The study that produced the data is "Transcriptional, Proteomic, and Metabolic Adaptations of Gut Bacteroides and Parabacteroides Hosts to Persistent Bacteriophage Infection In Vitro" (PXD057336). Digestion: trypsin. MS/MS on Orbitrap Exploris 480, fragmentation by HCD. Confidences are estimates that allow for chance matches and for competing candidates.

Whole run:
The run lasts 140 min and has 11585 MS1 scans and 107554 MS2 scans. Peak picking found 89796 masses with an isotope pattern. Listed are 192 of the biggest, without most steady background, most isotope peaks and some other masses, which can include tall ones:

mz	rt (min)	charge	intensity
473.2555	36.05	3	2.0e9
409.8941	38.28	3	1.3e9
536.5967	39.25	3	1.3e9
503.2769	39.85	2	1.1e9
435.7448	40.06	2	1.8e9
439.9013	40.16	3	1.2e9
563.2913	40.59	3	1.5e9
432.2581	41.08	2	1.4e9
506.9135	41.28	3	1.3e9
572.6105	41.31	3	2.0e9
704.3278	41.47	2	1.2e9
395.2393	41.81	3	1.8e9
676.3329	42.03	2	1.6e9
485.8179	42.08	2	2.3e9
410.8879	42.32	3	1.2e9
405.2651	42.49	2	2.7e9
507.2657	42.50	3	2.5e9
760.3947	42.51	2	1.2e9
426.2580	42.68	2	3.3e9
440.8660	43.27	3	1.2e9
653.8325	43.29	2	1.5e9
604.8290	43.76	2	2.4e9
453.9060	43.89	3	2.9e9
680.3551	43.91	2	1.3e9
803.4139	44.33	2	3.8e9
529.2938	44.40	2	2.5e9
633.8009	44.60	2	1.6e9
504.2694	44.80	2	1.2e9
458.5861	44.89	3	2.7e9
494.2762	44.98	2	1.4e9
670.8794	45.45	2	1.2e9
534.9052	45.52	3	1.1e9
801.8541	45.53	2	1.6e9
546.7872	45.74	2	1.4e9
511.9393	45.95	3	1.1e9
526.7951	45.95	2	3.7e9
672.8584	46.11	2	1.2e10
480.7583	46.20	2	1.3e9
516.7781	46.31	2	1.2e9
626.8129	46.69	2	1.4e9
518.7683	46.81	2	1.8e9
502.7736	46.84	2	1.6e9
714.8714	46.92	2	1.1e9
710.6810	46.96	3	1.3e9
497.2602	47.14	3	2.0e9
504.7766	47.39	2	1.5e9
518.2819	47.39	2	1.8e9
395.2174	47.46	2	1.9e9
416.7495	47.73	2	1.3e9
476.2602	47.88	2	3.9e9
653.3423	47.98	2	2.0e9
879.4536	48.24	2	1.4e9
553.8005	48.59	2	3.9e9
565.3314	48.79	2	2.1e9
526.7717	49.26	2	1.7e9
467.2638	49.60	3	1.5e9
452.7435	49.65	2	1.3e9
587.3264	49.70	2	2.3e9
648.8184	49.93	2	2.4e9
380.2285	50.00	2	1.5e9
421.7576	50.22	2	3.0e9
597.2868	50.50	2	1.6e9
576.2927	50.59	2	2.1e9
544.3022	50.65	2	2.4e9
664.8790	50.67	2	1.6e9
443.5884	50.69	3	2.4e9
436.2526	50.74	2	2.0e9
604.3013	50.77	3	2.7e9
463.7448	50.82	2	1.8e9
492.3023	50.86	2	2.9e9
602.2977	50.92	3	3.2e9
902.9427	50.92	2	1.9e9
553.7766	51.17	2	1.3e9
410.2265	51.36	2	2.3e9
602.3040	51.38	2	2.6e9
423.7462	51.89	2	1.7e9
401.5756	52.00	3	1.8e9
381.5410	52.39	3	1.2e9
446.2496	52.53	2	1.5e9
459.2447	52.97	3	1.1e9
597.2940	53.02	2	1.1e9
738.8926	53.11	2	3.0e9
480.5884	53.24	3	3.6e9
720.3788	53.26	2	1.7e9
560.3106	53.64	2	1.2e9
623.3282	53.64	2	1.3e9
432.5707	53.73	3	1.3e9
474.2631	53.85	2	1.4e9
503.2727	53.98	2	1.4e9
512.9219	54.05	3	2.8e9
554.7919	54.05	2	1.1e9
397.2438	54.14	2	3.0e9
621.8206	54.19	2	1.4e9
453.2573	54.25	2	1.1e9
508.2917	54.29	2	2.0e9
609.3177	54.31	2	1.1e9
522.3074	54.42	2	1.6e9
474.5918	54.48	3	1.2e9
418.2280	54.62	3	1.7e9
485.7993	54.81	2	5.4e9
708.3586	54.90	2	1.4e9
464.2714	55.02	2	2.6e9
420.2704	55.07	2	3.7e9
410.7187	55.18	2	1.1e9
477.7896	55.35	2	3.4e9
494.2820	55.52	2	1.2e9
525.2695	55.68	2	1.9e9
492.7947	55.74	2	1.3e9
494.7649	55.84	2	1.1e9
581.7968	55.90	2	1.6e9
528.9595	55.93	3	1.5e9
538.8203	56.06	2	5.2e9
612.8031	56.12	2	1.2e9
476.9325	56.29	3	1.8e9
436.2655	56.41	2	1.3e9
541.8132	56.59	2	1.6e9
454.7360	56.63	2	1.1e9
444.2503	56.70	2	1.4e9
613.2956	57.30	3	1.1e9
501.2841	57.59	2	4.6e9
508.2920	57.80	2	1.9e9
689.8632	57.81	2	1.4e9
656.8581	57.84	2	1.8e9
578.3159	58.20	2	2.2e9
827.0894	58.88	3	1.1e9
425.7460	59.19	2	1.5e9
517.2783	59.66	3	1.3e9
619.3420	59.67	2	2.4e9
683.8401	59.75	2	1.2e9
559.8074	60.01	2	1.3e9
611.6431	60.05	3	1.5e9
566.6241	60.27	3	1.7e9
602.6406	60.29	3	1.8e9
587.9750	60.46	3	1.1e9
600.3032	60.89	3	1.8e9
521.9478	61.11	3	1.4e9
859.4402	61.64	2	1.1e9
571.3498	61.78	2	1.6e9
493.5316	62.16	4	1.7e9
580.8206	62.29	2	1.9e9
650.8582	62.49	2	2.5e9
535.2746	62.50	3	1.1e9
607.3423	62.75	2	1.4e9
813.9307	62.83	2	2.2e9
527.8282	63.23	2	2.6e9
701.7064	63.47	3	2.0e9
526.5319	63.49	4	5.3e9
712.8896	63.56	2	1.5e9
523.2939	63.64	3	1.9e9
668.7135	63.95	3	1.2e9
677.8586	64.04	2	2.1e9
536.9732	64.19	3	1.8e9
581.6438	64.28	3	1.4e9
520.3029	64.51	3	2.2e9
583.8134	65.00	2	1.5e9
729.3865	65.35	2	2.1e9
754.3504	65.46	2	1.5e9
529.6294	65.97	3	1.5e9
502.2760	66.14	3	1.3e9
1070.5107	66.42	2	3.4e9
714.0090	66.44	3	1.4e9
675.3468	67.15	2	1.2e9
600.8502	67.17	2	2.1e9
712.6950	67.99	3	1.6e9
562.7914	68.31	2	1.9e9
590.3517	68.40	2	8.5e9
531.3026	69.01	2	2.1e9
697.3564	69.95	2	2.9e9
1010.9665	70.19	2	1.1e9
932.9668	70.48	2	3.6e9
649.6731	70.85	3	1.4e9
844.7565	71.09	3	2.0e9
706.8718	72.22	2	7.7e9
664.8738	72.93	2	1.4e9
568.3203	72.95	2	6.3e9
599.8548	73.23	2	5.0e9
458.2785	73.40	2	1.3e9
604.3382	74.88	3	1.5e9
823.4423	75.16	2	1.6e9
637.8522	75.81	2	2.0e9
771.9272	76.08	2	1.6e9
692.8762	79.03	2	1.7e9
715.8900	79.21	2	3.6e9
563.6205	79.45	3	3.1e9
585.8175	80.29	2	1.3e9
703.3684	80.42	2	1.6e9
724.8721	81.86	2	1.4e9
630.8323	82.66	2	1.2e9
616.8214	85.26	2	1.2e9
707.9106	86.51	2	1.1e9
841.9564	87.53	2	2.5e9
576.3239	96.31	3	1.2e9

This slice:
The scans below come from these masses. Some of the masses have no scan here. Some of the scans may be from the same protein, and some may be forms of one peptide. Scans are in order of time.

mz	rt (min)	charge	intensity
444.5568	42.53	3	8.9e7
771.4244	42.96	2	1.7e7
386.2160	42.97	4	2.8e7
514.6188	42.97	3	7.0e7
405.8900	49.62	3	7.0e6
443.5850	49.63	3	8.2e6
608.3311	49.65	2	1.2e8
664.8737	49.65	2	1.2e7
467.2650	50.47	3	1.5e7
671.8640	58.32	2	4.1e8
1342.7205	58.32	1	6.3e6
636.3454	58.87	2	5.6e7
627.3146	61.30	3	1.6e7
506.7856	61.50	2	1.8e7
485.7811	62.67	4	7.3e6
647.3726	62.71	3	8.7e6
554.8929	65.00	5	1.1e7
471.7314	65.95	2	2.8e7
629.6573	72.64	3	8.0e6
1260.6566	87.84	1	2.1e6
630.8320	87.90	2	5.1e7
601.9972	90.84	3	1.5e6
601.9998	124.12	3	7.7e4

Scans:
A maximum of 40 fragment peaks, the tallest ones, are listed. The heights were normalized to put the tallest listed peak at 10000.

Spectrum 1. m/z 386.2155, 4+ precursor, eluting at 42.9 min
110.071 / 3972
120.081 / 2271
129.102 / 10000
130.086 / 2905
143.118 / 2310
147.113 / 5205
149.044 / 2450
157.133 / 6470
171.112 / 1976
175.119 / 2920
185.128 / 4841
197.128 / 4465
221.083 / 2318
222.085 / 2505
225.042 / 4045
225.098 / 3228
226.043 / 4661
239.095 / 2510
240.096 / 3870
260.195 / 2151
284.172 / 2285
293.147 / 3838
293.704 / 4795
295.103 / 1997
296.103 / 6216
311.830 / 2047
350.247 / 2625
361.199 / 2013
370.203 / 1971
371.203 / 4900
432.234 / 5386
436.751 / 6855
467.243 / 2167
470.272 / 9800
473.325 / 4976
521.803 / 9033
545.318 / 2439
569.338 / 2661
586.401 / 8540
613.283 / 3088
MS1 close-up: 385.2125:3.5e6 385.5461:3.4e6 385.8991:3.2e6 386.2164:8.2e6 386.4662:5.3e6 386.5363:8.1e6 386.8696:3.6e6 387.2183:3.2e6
Call: INQEFKNVVVSHK (90%)
Source protein: Small ribosomal subunit protein bS1 (DW712_15635, A0A414L768, Bacteroides intestinalis)
Annotated peaks: imm H 110.071, imm F 120.081, y1-H2O 129.102, y1-NH3 130.086, y1 147.113, y2 284.172, y3 371.203, y4 470.272, y5 569.338

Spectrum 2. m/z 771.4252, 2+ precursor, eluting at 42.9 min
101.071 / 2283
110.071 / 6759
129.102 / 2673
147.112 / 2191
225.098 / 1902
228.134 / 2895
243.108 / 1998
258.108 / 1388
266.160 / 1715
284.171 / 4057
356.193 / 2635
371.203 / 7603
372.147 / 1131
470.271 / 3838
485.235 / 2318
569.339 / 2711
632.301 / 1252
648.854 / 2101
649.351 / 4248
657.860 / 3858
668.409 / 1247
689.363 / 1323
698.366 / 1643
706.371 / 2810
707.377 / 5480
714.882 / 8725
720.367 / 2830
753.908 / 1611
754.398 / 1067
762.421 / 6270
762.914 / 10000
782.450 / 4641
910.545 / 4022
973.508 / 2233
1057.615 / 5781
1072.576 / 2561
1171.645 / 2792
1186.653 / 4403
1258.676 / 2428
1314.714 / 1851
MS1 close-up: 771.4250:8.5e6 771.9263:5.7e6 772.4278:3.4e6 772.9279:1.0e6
Same neutral mass as scan 1, in a different charge state and at about the same time. Recurring here: that scan's y1, y2, y3, y4 and y5.
Call: INQEFKNVVVSHK (99%)
Source protein: Small ribosomal subunit protein bS1 (DW712_15635, A0A414L768, Bacteroides intestinalis)
Annotated peaks: imm Q 101.071, imm H 110.071, y1-H2O 129.102, y1 147.112, internal-SH 225.098, b2 228.134, internal-NQ 243.108, internal-QE 258.108, y2-H2O 266.160, y2 284.171, b3 356.193, y3 371.203, internal-NQE 372.147, y4 470.271, b4 485.235, y5 569.339, b5 632.301, y11-H2O++ 648.854, y11-NH3++ 649.351, y11++ 657.860, y6 668.409, b12-H2O++ 689.363, b12++ 698.366, y12-NH3++ 706.371, y12++ 714.882, parent-H2O++ 762.421, parent-NH3++ 762.914, y7 782.450, y8 910.545, b8 973.508, y9 1057.615, b9 1072.576, b10 1171.645, y10 1186.653, b11 1258.676, y11 1314.714

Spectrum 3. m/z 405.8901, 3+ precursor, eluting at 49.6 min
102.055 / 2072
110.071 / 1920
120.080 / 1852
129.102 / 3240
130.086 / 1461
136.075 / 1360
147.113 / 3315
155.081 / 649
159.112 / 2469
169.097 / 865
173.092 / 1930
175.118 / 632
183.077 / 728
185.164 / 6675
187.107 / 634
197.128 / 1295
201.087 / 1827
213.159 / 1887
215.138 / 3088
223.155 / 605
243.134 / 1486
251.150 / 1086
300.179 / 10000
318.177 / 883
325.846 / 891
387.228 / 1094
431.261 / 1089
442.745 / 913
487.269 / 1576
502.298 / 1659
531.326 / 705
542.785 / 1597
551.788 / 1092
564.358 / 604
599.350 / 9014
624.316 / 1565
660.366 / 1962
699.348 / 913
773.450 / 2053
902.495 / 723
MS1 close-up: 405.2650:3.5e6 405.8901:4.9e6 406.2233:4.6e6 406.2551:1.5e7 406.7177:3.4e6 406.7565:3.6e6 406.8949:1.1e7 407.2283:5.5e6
Call: IEAELEQQKK (99%)
Source protein: Small ribosomal subunit protein bS1 (DW712_15635, A0A414L768, Bacteroides intestinalis)
Annotated peaks: imm E 102.055, y1-H2O 129.102, y1-NH3 130.086, y1 147.113, a2 215.138, b2 243.134, y6++ 387.228, y7-H2O++ 442.745, y8++ 487.269, y4 531.326, y9-H2O++ 542.785, y9++ 551.788, y5 660.366, y6 773.450, y7 902.495

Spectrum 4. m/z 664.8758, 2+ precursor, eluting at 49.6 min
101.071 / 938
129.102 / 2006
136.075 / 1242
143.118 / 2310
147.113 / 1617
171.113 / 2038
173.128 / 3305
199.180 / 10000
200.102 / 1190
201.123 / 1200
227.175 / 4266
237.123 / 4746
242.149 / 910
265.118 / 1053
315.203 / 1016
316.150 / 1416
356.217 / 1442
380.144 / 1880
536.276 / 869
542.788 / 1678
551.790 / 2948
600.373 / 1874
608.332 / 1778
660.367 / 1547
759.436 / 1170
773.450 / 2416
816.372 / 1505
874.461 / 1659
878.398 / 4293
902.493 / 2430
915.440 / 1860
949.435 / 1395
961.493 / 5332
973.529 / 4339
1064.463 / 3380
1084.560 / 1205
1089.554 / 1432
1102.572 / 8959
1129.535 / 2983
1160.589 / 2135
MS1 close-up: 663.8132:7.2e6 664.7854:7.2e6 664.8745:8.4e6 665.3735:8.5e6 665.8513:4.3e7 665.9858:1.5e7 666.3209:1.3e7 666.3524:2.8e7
Against scan 3, the neutral mass is about 113.09 Da heavier. The two peak together, so the shorter may have broken off the longer in the ion source. The peaks in common include that scan's y1, y5, y6, y7 and y9++. Moved by the same mass: that scan's b2 to 356.217 (b3 here).
Call: LIEAELEQQKK (99%)
Source protein: Small ribosomal subunit protein bS1 (DW712_15635, A0A414L768, Bacteroides intestinalis)
Annotated peaks: imm Q 101.071, y1-H2O 129.102, y1 147.113, a2 199.180, b2 227.175, b3 356.217, y9-H2O++ 542.788, y9++ 551.790, y10++ 608.332, y5 660.367, y6 773.450, y7 902.493, y8 973.529, y9-H2O 1084.560, y9 1102.572

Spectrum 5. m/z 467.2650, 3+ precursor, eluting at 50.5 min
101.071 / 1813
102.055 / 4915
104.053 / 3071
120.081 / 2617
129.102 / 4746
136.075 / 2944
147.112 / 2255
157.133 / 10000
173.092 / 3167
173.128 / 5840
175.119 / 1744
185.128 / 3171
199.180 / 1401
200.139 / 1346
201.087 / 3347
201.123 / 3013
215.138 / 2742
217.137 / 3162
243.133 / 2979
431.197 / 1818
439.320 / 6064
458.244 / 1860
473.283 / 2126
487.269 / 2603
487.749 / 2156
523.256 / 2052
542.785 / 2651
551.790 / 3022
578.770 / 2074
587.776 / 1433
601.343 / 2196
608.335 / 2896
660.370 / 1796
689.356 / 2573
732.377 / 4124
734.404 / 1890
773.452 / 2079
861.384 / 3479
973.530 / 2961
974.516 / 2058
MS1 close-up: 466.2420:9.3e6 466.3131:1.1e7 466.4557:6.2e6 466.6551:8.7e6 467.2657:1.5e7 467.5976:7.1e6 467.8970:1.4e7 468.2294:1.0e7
Compared with scan 4, this peptide measures about 71.04 Da heavier. The peaks in common include scan 4's y1, y5, y6, y8, y9++ and y10++.
Call: ALIEAELEQQKK (99%)
Source protein: Small ribosomal subunit protein bS1 (DW712_15635, A0A414L768, Bacteroides intestinalis)
Annotated peaks: imm Q 101.071, imm E 102.055, y1-H2O 129.102, y1 147.112, a2 157.133, b2 185.128, y8++ 487.269, y9-H2O++ 542.785, y9++ 551.790, y10++ 608.335, y5 660.370, y6 773.452, y8 973.530

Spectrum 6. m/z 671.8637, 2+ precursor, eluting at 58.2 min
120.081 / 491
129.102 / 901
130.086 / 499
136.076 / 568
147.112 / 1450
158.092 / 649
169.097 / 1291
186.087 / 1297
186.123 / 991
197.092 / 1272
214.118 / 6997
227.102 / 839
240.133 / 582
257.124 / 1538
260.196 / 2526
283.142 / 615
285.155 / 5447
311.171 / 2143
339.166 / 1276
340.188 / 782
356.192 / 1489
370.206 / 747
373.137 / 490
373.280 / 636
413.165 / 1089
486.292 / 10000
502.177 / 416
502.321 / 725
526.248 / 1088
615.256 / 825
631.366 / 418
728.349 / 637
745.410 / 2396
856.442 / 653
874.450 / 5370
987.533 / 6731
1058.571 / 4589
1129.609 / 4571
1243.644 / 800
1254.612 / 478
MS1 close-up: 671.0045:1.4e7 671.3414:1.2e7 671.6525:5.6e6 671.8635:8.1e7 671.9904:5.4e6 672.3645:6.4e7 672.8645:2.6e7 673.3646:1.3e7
Call: VNAALENEEIIK (99%)
Source protein: Small ribosomal subunit protein bS1 (DW712_15635, A0A414L768, Bacteroides intestinalis)
Annotated peaks: y1-H2O 129.102, y1-NH3 130.086, y1 147.112, internal-NA-CO 158.092, internal-NA 186.087, a2 186.123, b2-NH3 197.092, b2 214.118, internal-NAA 257.124, y2 260.196, b3 285.155, b4-NH3 339.166, b4 356.192, internal-NAAL 370.206, internal-ENE 373.137, y3 373.280, internal-ENEE 502.177, y4 502.321, y5 631.366, y6 745.410, y7-H2O 856.442, y7 874.450, y8 987.533, y9 1058.571, y10 1129.609, y11 1243.644

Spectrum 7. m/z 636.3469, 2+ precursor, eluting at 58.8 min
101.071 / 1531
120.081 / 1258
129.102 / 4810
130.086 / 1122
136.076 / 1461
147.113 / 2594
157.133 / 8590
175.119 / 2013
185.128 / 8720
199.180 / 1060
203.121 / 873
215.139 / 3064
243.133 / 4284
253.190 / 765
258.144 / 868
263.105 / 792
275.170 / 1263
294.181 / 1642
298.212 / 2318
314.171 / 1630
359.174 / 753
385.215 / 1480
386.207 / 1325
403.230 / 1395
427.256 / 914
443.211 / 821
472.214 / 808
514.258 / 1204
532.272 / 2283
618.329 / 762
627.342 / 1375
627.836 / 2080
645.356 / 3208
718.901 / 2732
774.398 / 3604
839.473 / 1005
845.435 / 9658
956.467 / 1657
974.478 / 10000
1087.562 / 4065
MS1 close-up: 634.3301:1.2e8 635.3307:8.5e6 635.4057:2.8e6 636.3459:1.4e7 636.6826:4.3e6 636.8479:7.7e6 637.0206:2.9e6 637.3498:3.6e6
Against scan 5, this peptide measures about 128.09 Da lighter. Recurring here: that scan's b2 and y1. Shifted by that mass: scan 5's y5 to 532.272 (y4 here), y6 to 645.356 (y5 here), y8 to 845.435 (y7 here).
Call: ALIEAELEQQK (99%)
Source protein: Small ribosomal subunit protein bS1 (DW712_15635, A0A414L768, Bacteroides intestinalis)
Annotated peaks: imm Q 101.071, y1-H2O 129.102, y1-NH3 130.086, y1 147.113, a2 157.133, b2 185.128, internal-IE-CO 215.139, internal-IE 243.133, y2-NH3 258.144, y2 275.170, b3 298.212, internal-IEA 314.171, y3-NH3 386.207, y3 403.230, b4 427.256, internal-IEAE 443.211, y4-H2O 514.258, y4 532.272, parent-NH3++ 627.836, y5 645.356, y6 774.398, y7 845.435, y8-H2O 956.467, y8 974.478, y9 1087.562

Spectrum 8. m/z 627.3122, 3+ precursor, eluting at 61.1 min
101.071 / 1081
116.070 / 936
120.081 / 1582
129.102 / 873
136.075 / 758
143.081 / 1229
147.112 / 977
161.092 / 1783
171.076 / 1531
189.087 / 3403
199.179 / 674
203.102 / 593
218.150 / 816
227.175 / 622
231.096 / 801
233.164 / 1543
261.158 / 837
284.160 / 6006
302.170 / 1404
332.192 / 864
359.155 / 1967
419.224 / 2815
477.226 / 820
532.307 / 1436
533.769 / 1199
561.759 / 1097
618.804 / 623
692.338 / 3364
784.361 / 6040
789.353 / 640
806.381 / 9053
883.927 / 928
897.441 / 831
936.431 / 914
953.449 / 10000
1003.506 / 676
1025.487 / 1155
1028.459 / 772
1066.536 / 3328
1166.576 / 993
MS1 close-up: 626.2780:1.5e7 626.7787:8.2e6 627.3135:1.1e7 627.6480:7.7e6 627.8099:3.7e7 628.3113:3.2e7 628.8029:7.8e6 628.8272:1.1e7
Call: IGDTVEVYIENQEDKK (90%)
Source protein: Small ribosomal subunit protein bS1 (DW712_15635, A0A414L768, Bacteroides intestinalis)
Annotated peaks: imm Q 101.071, y1-H2O 129.102, imm Y 136.075, y1 147.112, y15++ 883.927, y8 1003.506, y9 1166.576
Further peaks fit a co-eluting peptide: STLFNC[+57.0215]LSNAK (2+, m/z 627.81): b2 189.087, y2 218.150, b3 302.170, y3 332.192, y4 419.224, y5 532.307, y6 692.338, y7 806.381, y8 953.449, y9 1066.536

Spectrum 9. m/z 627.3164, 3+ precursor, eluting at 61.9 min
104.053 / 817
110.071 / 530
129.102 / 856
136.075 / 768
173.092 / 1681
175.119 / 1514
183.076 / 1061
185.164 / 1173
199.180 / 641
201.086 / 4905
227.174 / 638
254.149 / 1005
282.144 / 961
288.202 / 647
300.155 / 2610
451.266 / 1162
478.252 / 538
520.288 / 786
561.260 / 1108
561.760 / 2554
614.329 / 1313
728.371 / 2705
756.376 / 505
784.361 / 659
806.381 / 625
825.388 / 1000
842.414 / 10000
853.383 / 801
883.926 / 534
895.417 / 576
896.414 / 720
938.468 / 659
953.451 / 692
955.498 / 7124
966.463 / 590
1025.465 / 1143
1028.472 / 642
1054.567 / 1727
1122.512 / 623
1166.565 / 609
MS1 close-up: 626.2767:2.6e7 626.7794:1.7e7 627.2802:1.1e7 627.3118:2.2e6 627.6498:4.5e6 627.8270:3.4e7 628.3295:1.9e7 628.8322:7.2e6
Call: IGDTVEVYIENQEDKK (60%)
Source protein: Small ribosomal subunit protein bS1 (DW712_15635, A0A414L768, Bacteroides intestinalis), if the peptide is right
Annotated peaks: y1-H2O 129.102, imm Y 136.075, y15++ 883.926, y9 1166.565
Further peaks fit a co-eluting peptide: EAVINNYYIR (2+, m/z 627.82): y1 175.119, b2 201.086, y2 288.202, b3 300.155, y3 451.266, y4 614.329, y5 728.371, y6 842.414, y7 955.498, y8 1054.567

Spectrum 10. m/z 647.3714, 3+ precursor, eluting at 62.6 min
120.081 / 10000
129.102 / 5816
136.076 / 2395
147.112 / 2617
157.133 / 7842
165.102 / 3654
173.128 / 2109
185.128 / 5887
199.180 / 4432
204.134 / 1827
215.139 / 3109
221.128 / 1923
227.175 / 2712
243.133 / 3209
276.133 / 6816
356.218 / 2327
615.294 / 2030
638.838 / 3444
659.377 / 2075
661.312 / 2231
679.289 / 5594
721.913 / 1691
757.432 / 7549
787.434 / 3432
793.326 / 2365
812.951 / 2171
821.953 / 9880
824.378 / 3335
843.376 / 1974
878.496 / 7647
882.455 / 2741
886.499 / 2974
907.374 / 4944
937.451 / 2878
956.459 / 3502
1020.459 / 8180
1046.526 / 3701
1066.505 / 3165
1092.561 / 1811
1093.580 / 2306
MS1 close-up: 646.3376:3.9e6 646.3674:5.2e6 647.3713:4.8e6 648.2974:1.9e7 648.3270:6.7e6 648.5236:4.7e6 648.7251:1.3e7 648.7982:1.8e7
Compared with scan 5, the neutral mass is about 540.32 Da heavier. Shared peaks include that scan's b2 and y1. Moved by the same mass, divided by the ion's charge: scan 5's y8++ to 757.432 (y13++ here), y9++ to 821.953 (y14++ here), y10++ to 878.496 (y15++ here).
Call: ALIEAELEQQKKEIIGK (90%)
Source protein: Small ribosomal subunit protein bS1 (DW712_15635, A0A414L768, Bacteroides intestinalis)
Annotated peaks: y1-H2O 129.102, y1 147.112, a2 157.133, b2 185.128, y2 204.134, internal-LIE 356.218, y12++ 721.913, y13++ 757.432, y14-H2O++ 812.951, y14++ 821.953, y15++ 878.496

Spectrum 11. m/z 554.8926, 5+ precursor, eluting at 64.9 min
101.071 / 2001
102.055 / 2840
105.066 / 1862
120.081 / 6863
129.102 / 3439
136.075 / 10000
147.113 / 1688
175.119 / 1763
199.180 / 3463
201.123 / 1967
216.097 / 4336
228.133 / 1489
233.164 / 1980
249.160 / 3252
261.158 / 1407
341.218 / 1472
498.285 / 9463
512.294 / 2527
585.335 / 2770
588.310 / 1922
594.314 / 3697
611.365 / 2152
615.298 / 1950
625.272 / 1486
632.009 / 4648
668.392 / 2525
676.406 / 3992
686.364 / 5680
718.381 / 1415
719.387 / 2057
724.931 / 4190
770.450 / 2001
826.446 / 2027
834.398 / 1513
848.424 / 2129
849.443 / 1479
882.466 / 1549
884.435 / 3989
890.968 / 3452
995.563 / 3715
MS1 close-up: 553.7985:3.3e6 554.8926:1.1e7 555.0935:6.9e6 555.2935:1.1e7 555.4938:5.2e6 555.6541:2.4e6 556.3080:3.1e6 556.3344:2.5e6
Call: IGDTVEVYIENQEDKKGQLVLSHR (90%)
Source protein: Small ribosomal subunit protein bS1 (DW712_15635, A0A414L768, Bacteroides intestinalis)
Annotated peaks: imm Q 101.071, imm E 102.055, imm Y 136.075, y1 175.119, internal-QLV 341.218, y4 512.294, y15+++ 594.314, y5 611.365, b6 615.298, y16+++ 632.009, y17+++ 686.364, y18+++ 719.387, y14++ 826.446, y15++ 890.968

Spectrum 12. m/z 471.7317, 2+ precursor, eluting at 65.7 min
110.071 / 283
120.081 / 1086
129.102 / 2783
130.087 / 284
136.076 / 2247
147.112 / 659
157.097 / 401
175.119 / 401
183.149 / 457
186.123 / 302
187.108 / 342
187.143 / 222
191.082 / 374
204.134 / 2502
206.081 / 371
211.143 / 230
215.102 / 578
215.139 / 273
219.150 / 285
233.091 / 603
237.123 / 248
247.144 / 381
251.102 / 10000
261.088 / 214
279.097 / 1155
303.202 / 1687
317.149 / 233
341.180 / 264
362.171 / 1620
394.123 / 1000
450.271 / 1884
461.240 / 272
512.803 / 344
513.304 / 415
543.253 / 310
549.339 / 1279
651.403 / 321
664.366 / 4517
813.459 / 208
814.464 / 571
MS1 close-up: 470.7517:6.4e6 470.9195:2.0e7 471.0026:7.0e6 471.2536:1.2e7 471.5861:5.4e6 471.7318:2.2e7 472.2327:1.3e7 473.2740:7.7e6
Call: DYDVFVGK (99%)
Source protein: Small ribosomal subunit protein bS1 (DW712_15635, A0A414L768, Bacteroides intestinalis)
Annotated peaks: imm F 120.081, y1-H2O 129.102, y1-NH3 130.087, imm Y 136.076, y1 147.112, internal-VG 157.097, y2-H2O 186.123, y2-NH3 187.108, y2 204.134, internal-DV 215.102, internal-VF-CO 219.150, internal-VF 247.144, a2 251.102, b2-H2O 261.088, b2 279.097, y3 303.202, internal-DVF 362.171, b3 394.123, y4 450.271, internal-DVFV 461.240, y5 549.339, y6 664.366

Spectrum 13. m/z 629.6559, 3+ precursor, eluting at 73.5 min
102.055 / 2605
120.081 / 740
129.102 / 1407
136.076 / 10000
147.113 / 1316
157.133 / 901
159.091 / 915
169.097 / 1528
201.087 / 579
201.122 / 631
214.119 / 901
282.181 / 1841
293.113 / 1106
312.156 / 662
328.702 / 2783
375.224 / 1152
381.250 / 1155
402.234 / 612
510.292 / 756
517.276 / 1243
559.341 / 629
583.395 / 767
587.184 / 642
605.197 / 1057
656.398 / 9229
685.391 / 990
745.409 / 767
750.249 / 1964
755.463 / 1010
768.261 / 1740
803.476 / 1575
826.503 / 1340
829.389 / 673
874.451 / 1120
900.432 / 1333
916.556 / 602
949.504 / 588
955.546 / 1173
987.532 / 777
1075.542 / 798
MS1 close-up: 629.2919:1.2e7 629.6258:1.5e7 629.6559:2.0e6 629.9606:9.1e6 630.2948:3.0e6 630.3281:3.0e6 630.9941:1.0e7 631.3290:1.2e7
Relative to scan 6, the neutral mass is about 544.23 Da heavier. Shared peaks include that scan's y1, y6, y7 and y8. Shifted by that mass: scan 6's b3 to 829.389 (b7 here), b4 to 900.432 (b8 here).
Call: SWDRVNAALENEEIIK (90%)
Source protein: Small ribosomal subunit protein bS1 (DW712_15635, A0A414L768, Bacteroides intestinalis)
Annotated peaks: imm E 102.055, y1-H2O 129.102, y1 147.113, imm W 159.091, y6 745.409, b7 829.389, y7 874.451, b8 900.432, y8 987.532
Further peaks fit a co-eluting peptide: ESC[+57.0215]NNYYEAVPAIVEK (3+, m/z 629.29): y3 375.224, y5 559.341, b5 605.197, y6 656.398, y7 755.463, b6 768.261, y8 826.503, y9 955.546

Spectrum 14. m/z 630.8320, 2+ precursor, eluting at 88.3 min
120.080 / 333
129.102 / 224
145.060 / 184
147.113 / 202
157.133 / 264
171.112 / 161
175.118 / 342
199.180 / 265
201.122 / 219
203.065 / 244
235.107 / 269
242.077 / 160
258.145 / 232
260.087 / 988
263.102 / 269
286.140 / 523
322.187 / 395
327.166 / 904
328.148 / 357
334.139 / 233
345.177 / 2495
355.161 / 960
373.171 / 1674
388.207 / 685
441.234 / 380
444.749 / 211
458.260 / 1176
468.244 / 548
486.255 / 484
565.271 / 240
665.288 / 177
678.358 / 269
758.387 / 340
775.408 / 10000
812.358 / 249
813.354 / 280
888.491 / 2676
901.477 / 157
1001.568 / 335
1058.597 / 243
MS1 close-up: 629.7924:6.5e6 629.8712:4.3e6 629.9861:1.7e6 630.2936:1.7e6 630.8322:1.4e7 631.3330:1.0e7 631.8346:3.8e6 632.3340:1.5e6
Call: SDGIIPLNEFR (99%)
Source protein: Small ribosomal subunit protein bS1 (DW712_15635, A0A414L768, Bacteroides intestinalis)
Annotated peaks: imm F 120.080, internal-GI 171.112, y1 175.118, b2 203.065, b3-H2O 242.077, b3 260.087, internal-DGI 286.140, y2 322.187, a4 345.177, b4-H2O 355.161, b4 373.171, y6++ 388.207, y7++ 444.749, a5 458.260, b5-H2O 468.244, b5 486.255, y4 565.271, y5 678.358, y6-NH3 758.387, y6 775.408, y7 888.491, y8 1001.568, y9 1058.597

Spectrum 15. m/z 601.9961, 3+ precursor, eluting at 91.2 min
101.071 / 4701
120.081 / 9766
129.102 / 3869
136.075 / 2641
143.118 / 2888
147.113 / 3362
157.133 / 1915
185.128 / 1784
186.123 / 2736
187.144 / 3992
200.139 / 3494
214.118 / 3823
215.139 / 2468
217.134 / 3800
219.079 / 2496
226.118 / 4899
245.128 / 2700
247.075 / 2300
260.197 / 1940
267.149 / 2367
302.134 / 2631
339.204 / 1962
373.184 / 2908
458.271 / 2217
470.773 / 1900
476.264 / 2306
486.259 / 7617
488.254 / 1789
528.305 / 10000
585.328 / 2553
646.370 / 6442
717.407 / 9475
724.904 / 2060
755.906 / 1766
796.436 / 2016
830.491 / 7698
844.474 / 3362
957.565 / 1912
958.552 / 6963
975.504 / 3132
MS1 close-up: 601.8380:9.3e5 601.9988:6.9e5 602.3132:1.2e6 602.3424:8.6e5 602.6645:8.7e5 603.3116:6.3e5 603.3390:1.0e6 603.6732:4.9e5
Compared with scan 6, the neutral mass is about 461.25 Da heavier. The peaks in common include scan 6's b2, y1 and y2.
Call: VNAALENEEIIKGYIK (90%)
Source protein: Small ribosomal subunit protein bS1 (DW712_15635, A0A414L768, Bacteroides intestinalis)
Annotated peaks: y1-H2O 129.102, imm Y 136.075, y1 147.113, a2 186.123, b2 214.118, y2 260.197, b3-H2O 267.149, y12++ 724.904
Further peaks fit a co-eluting peptide: FPQLAGIMIGR (2+, m/z 601.84): b2 245.128, y4 476.264, y6 646.370, y7 717.407, y8 830.491, y9 958.552

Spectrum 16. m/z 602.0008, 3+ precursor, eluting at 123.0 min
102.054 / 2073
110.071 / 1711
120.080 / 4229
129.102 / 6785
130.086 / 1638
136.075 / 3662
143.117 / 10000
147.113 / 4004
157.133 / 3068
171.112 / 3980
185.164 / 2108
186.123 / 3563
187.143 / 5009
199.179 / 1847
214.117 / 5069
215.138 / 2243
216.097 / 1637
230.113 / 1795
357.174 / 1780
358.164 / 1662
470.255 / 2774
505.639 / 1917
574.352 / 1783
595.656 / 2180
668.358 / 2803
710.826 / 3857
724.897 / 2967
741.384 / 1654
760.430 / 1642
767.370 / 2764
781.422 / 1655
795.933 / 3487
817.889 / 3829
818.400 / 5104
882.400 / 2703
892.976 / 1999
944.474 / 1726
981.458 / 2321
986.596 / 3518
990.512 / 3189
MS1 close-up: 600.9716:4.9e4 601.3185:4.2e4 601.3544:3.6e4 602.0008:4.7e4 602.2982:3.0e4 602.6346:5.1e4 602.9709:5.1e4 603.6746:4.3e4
Same precursor as scan 15, but 32 min later. Recurring here: scan 15's b2, y1 and y12++.
Call: VNAALENEEIIKGYIK (90%)
Source protein: Small ribosomal subunit protein bS1 (DW712_15635, A0A414L768, Bacteroides intestinalis)
Annotated peaks: imm E 102.054, y1-H2O 129.102, y1-NH3 130.086, imm Y 136.075, y1 147.113, a2 186.123, b2 214.117, internal-LEN 357.174, y11++ 668.358, y12++ 724.897, y13++ 760.430, y14++ 795.933

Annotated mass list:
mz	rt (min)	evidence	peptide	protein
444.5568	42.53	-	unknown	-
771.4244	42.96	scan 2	INQEFKNVVVSHK	Small ribosomal subunit protein bS1 (A0A414L768)
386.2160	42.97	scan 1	INQEFKNVVVSHK	Small ribosomal subunit protein bS1 (A0A414L768)
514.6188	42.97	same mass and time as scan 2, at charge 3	INQEFKNVVVSHK	Small ribosomal subunit protein bS1 (A0A414L768)
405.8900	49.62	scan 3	IEAELEQQKK	Small ribosomal subunit protein bS1 (A0A414L768)
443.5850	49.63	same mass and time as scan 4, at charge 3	LIEAELEQQKK	Small ribosomal subunit protein bS1 (A0A414L768)
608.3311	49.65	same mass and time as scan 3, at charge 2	IEAELEQQKK	Small ribosomal subunit protein bS1 (A0A414L768)
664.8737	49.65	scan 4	LIEAELEQQKK	Small ribosomal subunit protein bS1 (A0A414L768)
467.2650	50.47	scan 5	ALIEAELEQQKK	Small ribosomal subunit protein bS1 (A0A414L768)
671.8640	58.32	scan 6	VNAALENEEIIK	Small ribosomal subunit protein bS1 (A0A414L768)
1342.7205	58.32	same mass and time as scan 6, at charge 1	VNAALENEEIIK	Small ribosomal subunit protein bS1 (A0A414L768)
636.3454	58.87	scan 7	ALIEAELEQQK	Small ribosomal subunit protein bS1 (A0A414L768)
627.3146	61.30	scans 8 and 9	IGDTVEVYIENQEDKK	Small ribosomal subunit protein bS1 (A0A414L768)
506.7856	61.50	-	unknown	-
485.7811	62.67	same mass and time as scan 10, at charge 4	ALIEAELEQQKKEIIGK	Small ribosomal subunit protein bS1 (A0A414L768)
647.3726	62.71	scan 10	ALIEAELEQQKKEIIGK	Small ribosomal subunit protein bS1 (A0A414L768)
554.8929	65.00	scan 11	IGDTVEVYIENQEDKKGQLVLSHR	Small ribosomal subunit protein bS1 (A0A414L768)
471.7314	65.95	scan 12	DYDVFVGK	Small ribosomal subunit protein bS1 (A0A414L768)
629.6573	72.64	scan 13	SWDRVNAALENEEIIK	Small ribosomal subunit protein bS1 (A0A414L768)
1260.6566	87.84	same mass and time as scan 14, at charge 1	SDGIIPLNEFR	Small ribosomal subunit protein bS1 (A0A414L768)
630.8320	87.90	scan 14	SDGIIPLNEFR	Small ribosomal subunit protein bS1 (A0A414L768)
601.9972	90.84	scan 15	VNAALENEEIIKGYIK	Small ribosomal subunit protein bS1 (A0A414L768)
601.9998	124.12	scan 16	VNAALENEEIIKGYIK	Small ribosomal subunit protein bS1 (A0A414L768)

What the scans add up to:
- Scans 1, 2, 3, 4, 5, 6, 7, 8, 10, 11, 12, 13, 14, 15 and 16: 13 peptides of Small ribosomal subunit protein bS1 (DW712_15635, A0A414L768, Bacteroides intestinalis). These scans cover residues 69-79, 86-109, 116-135, 165-172 and 181-210 of its 598 residues. Scan 9 may belong here too.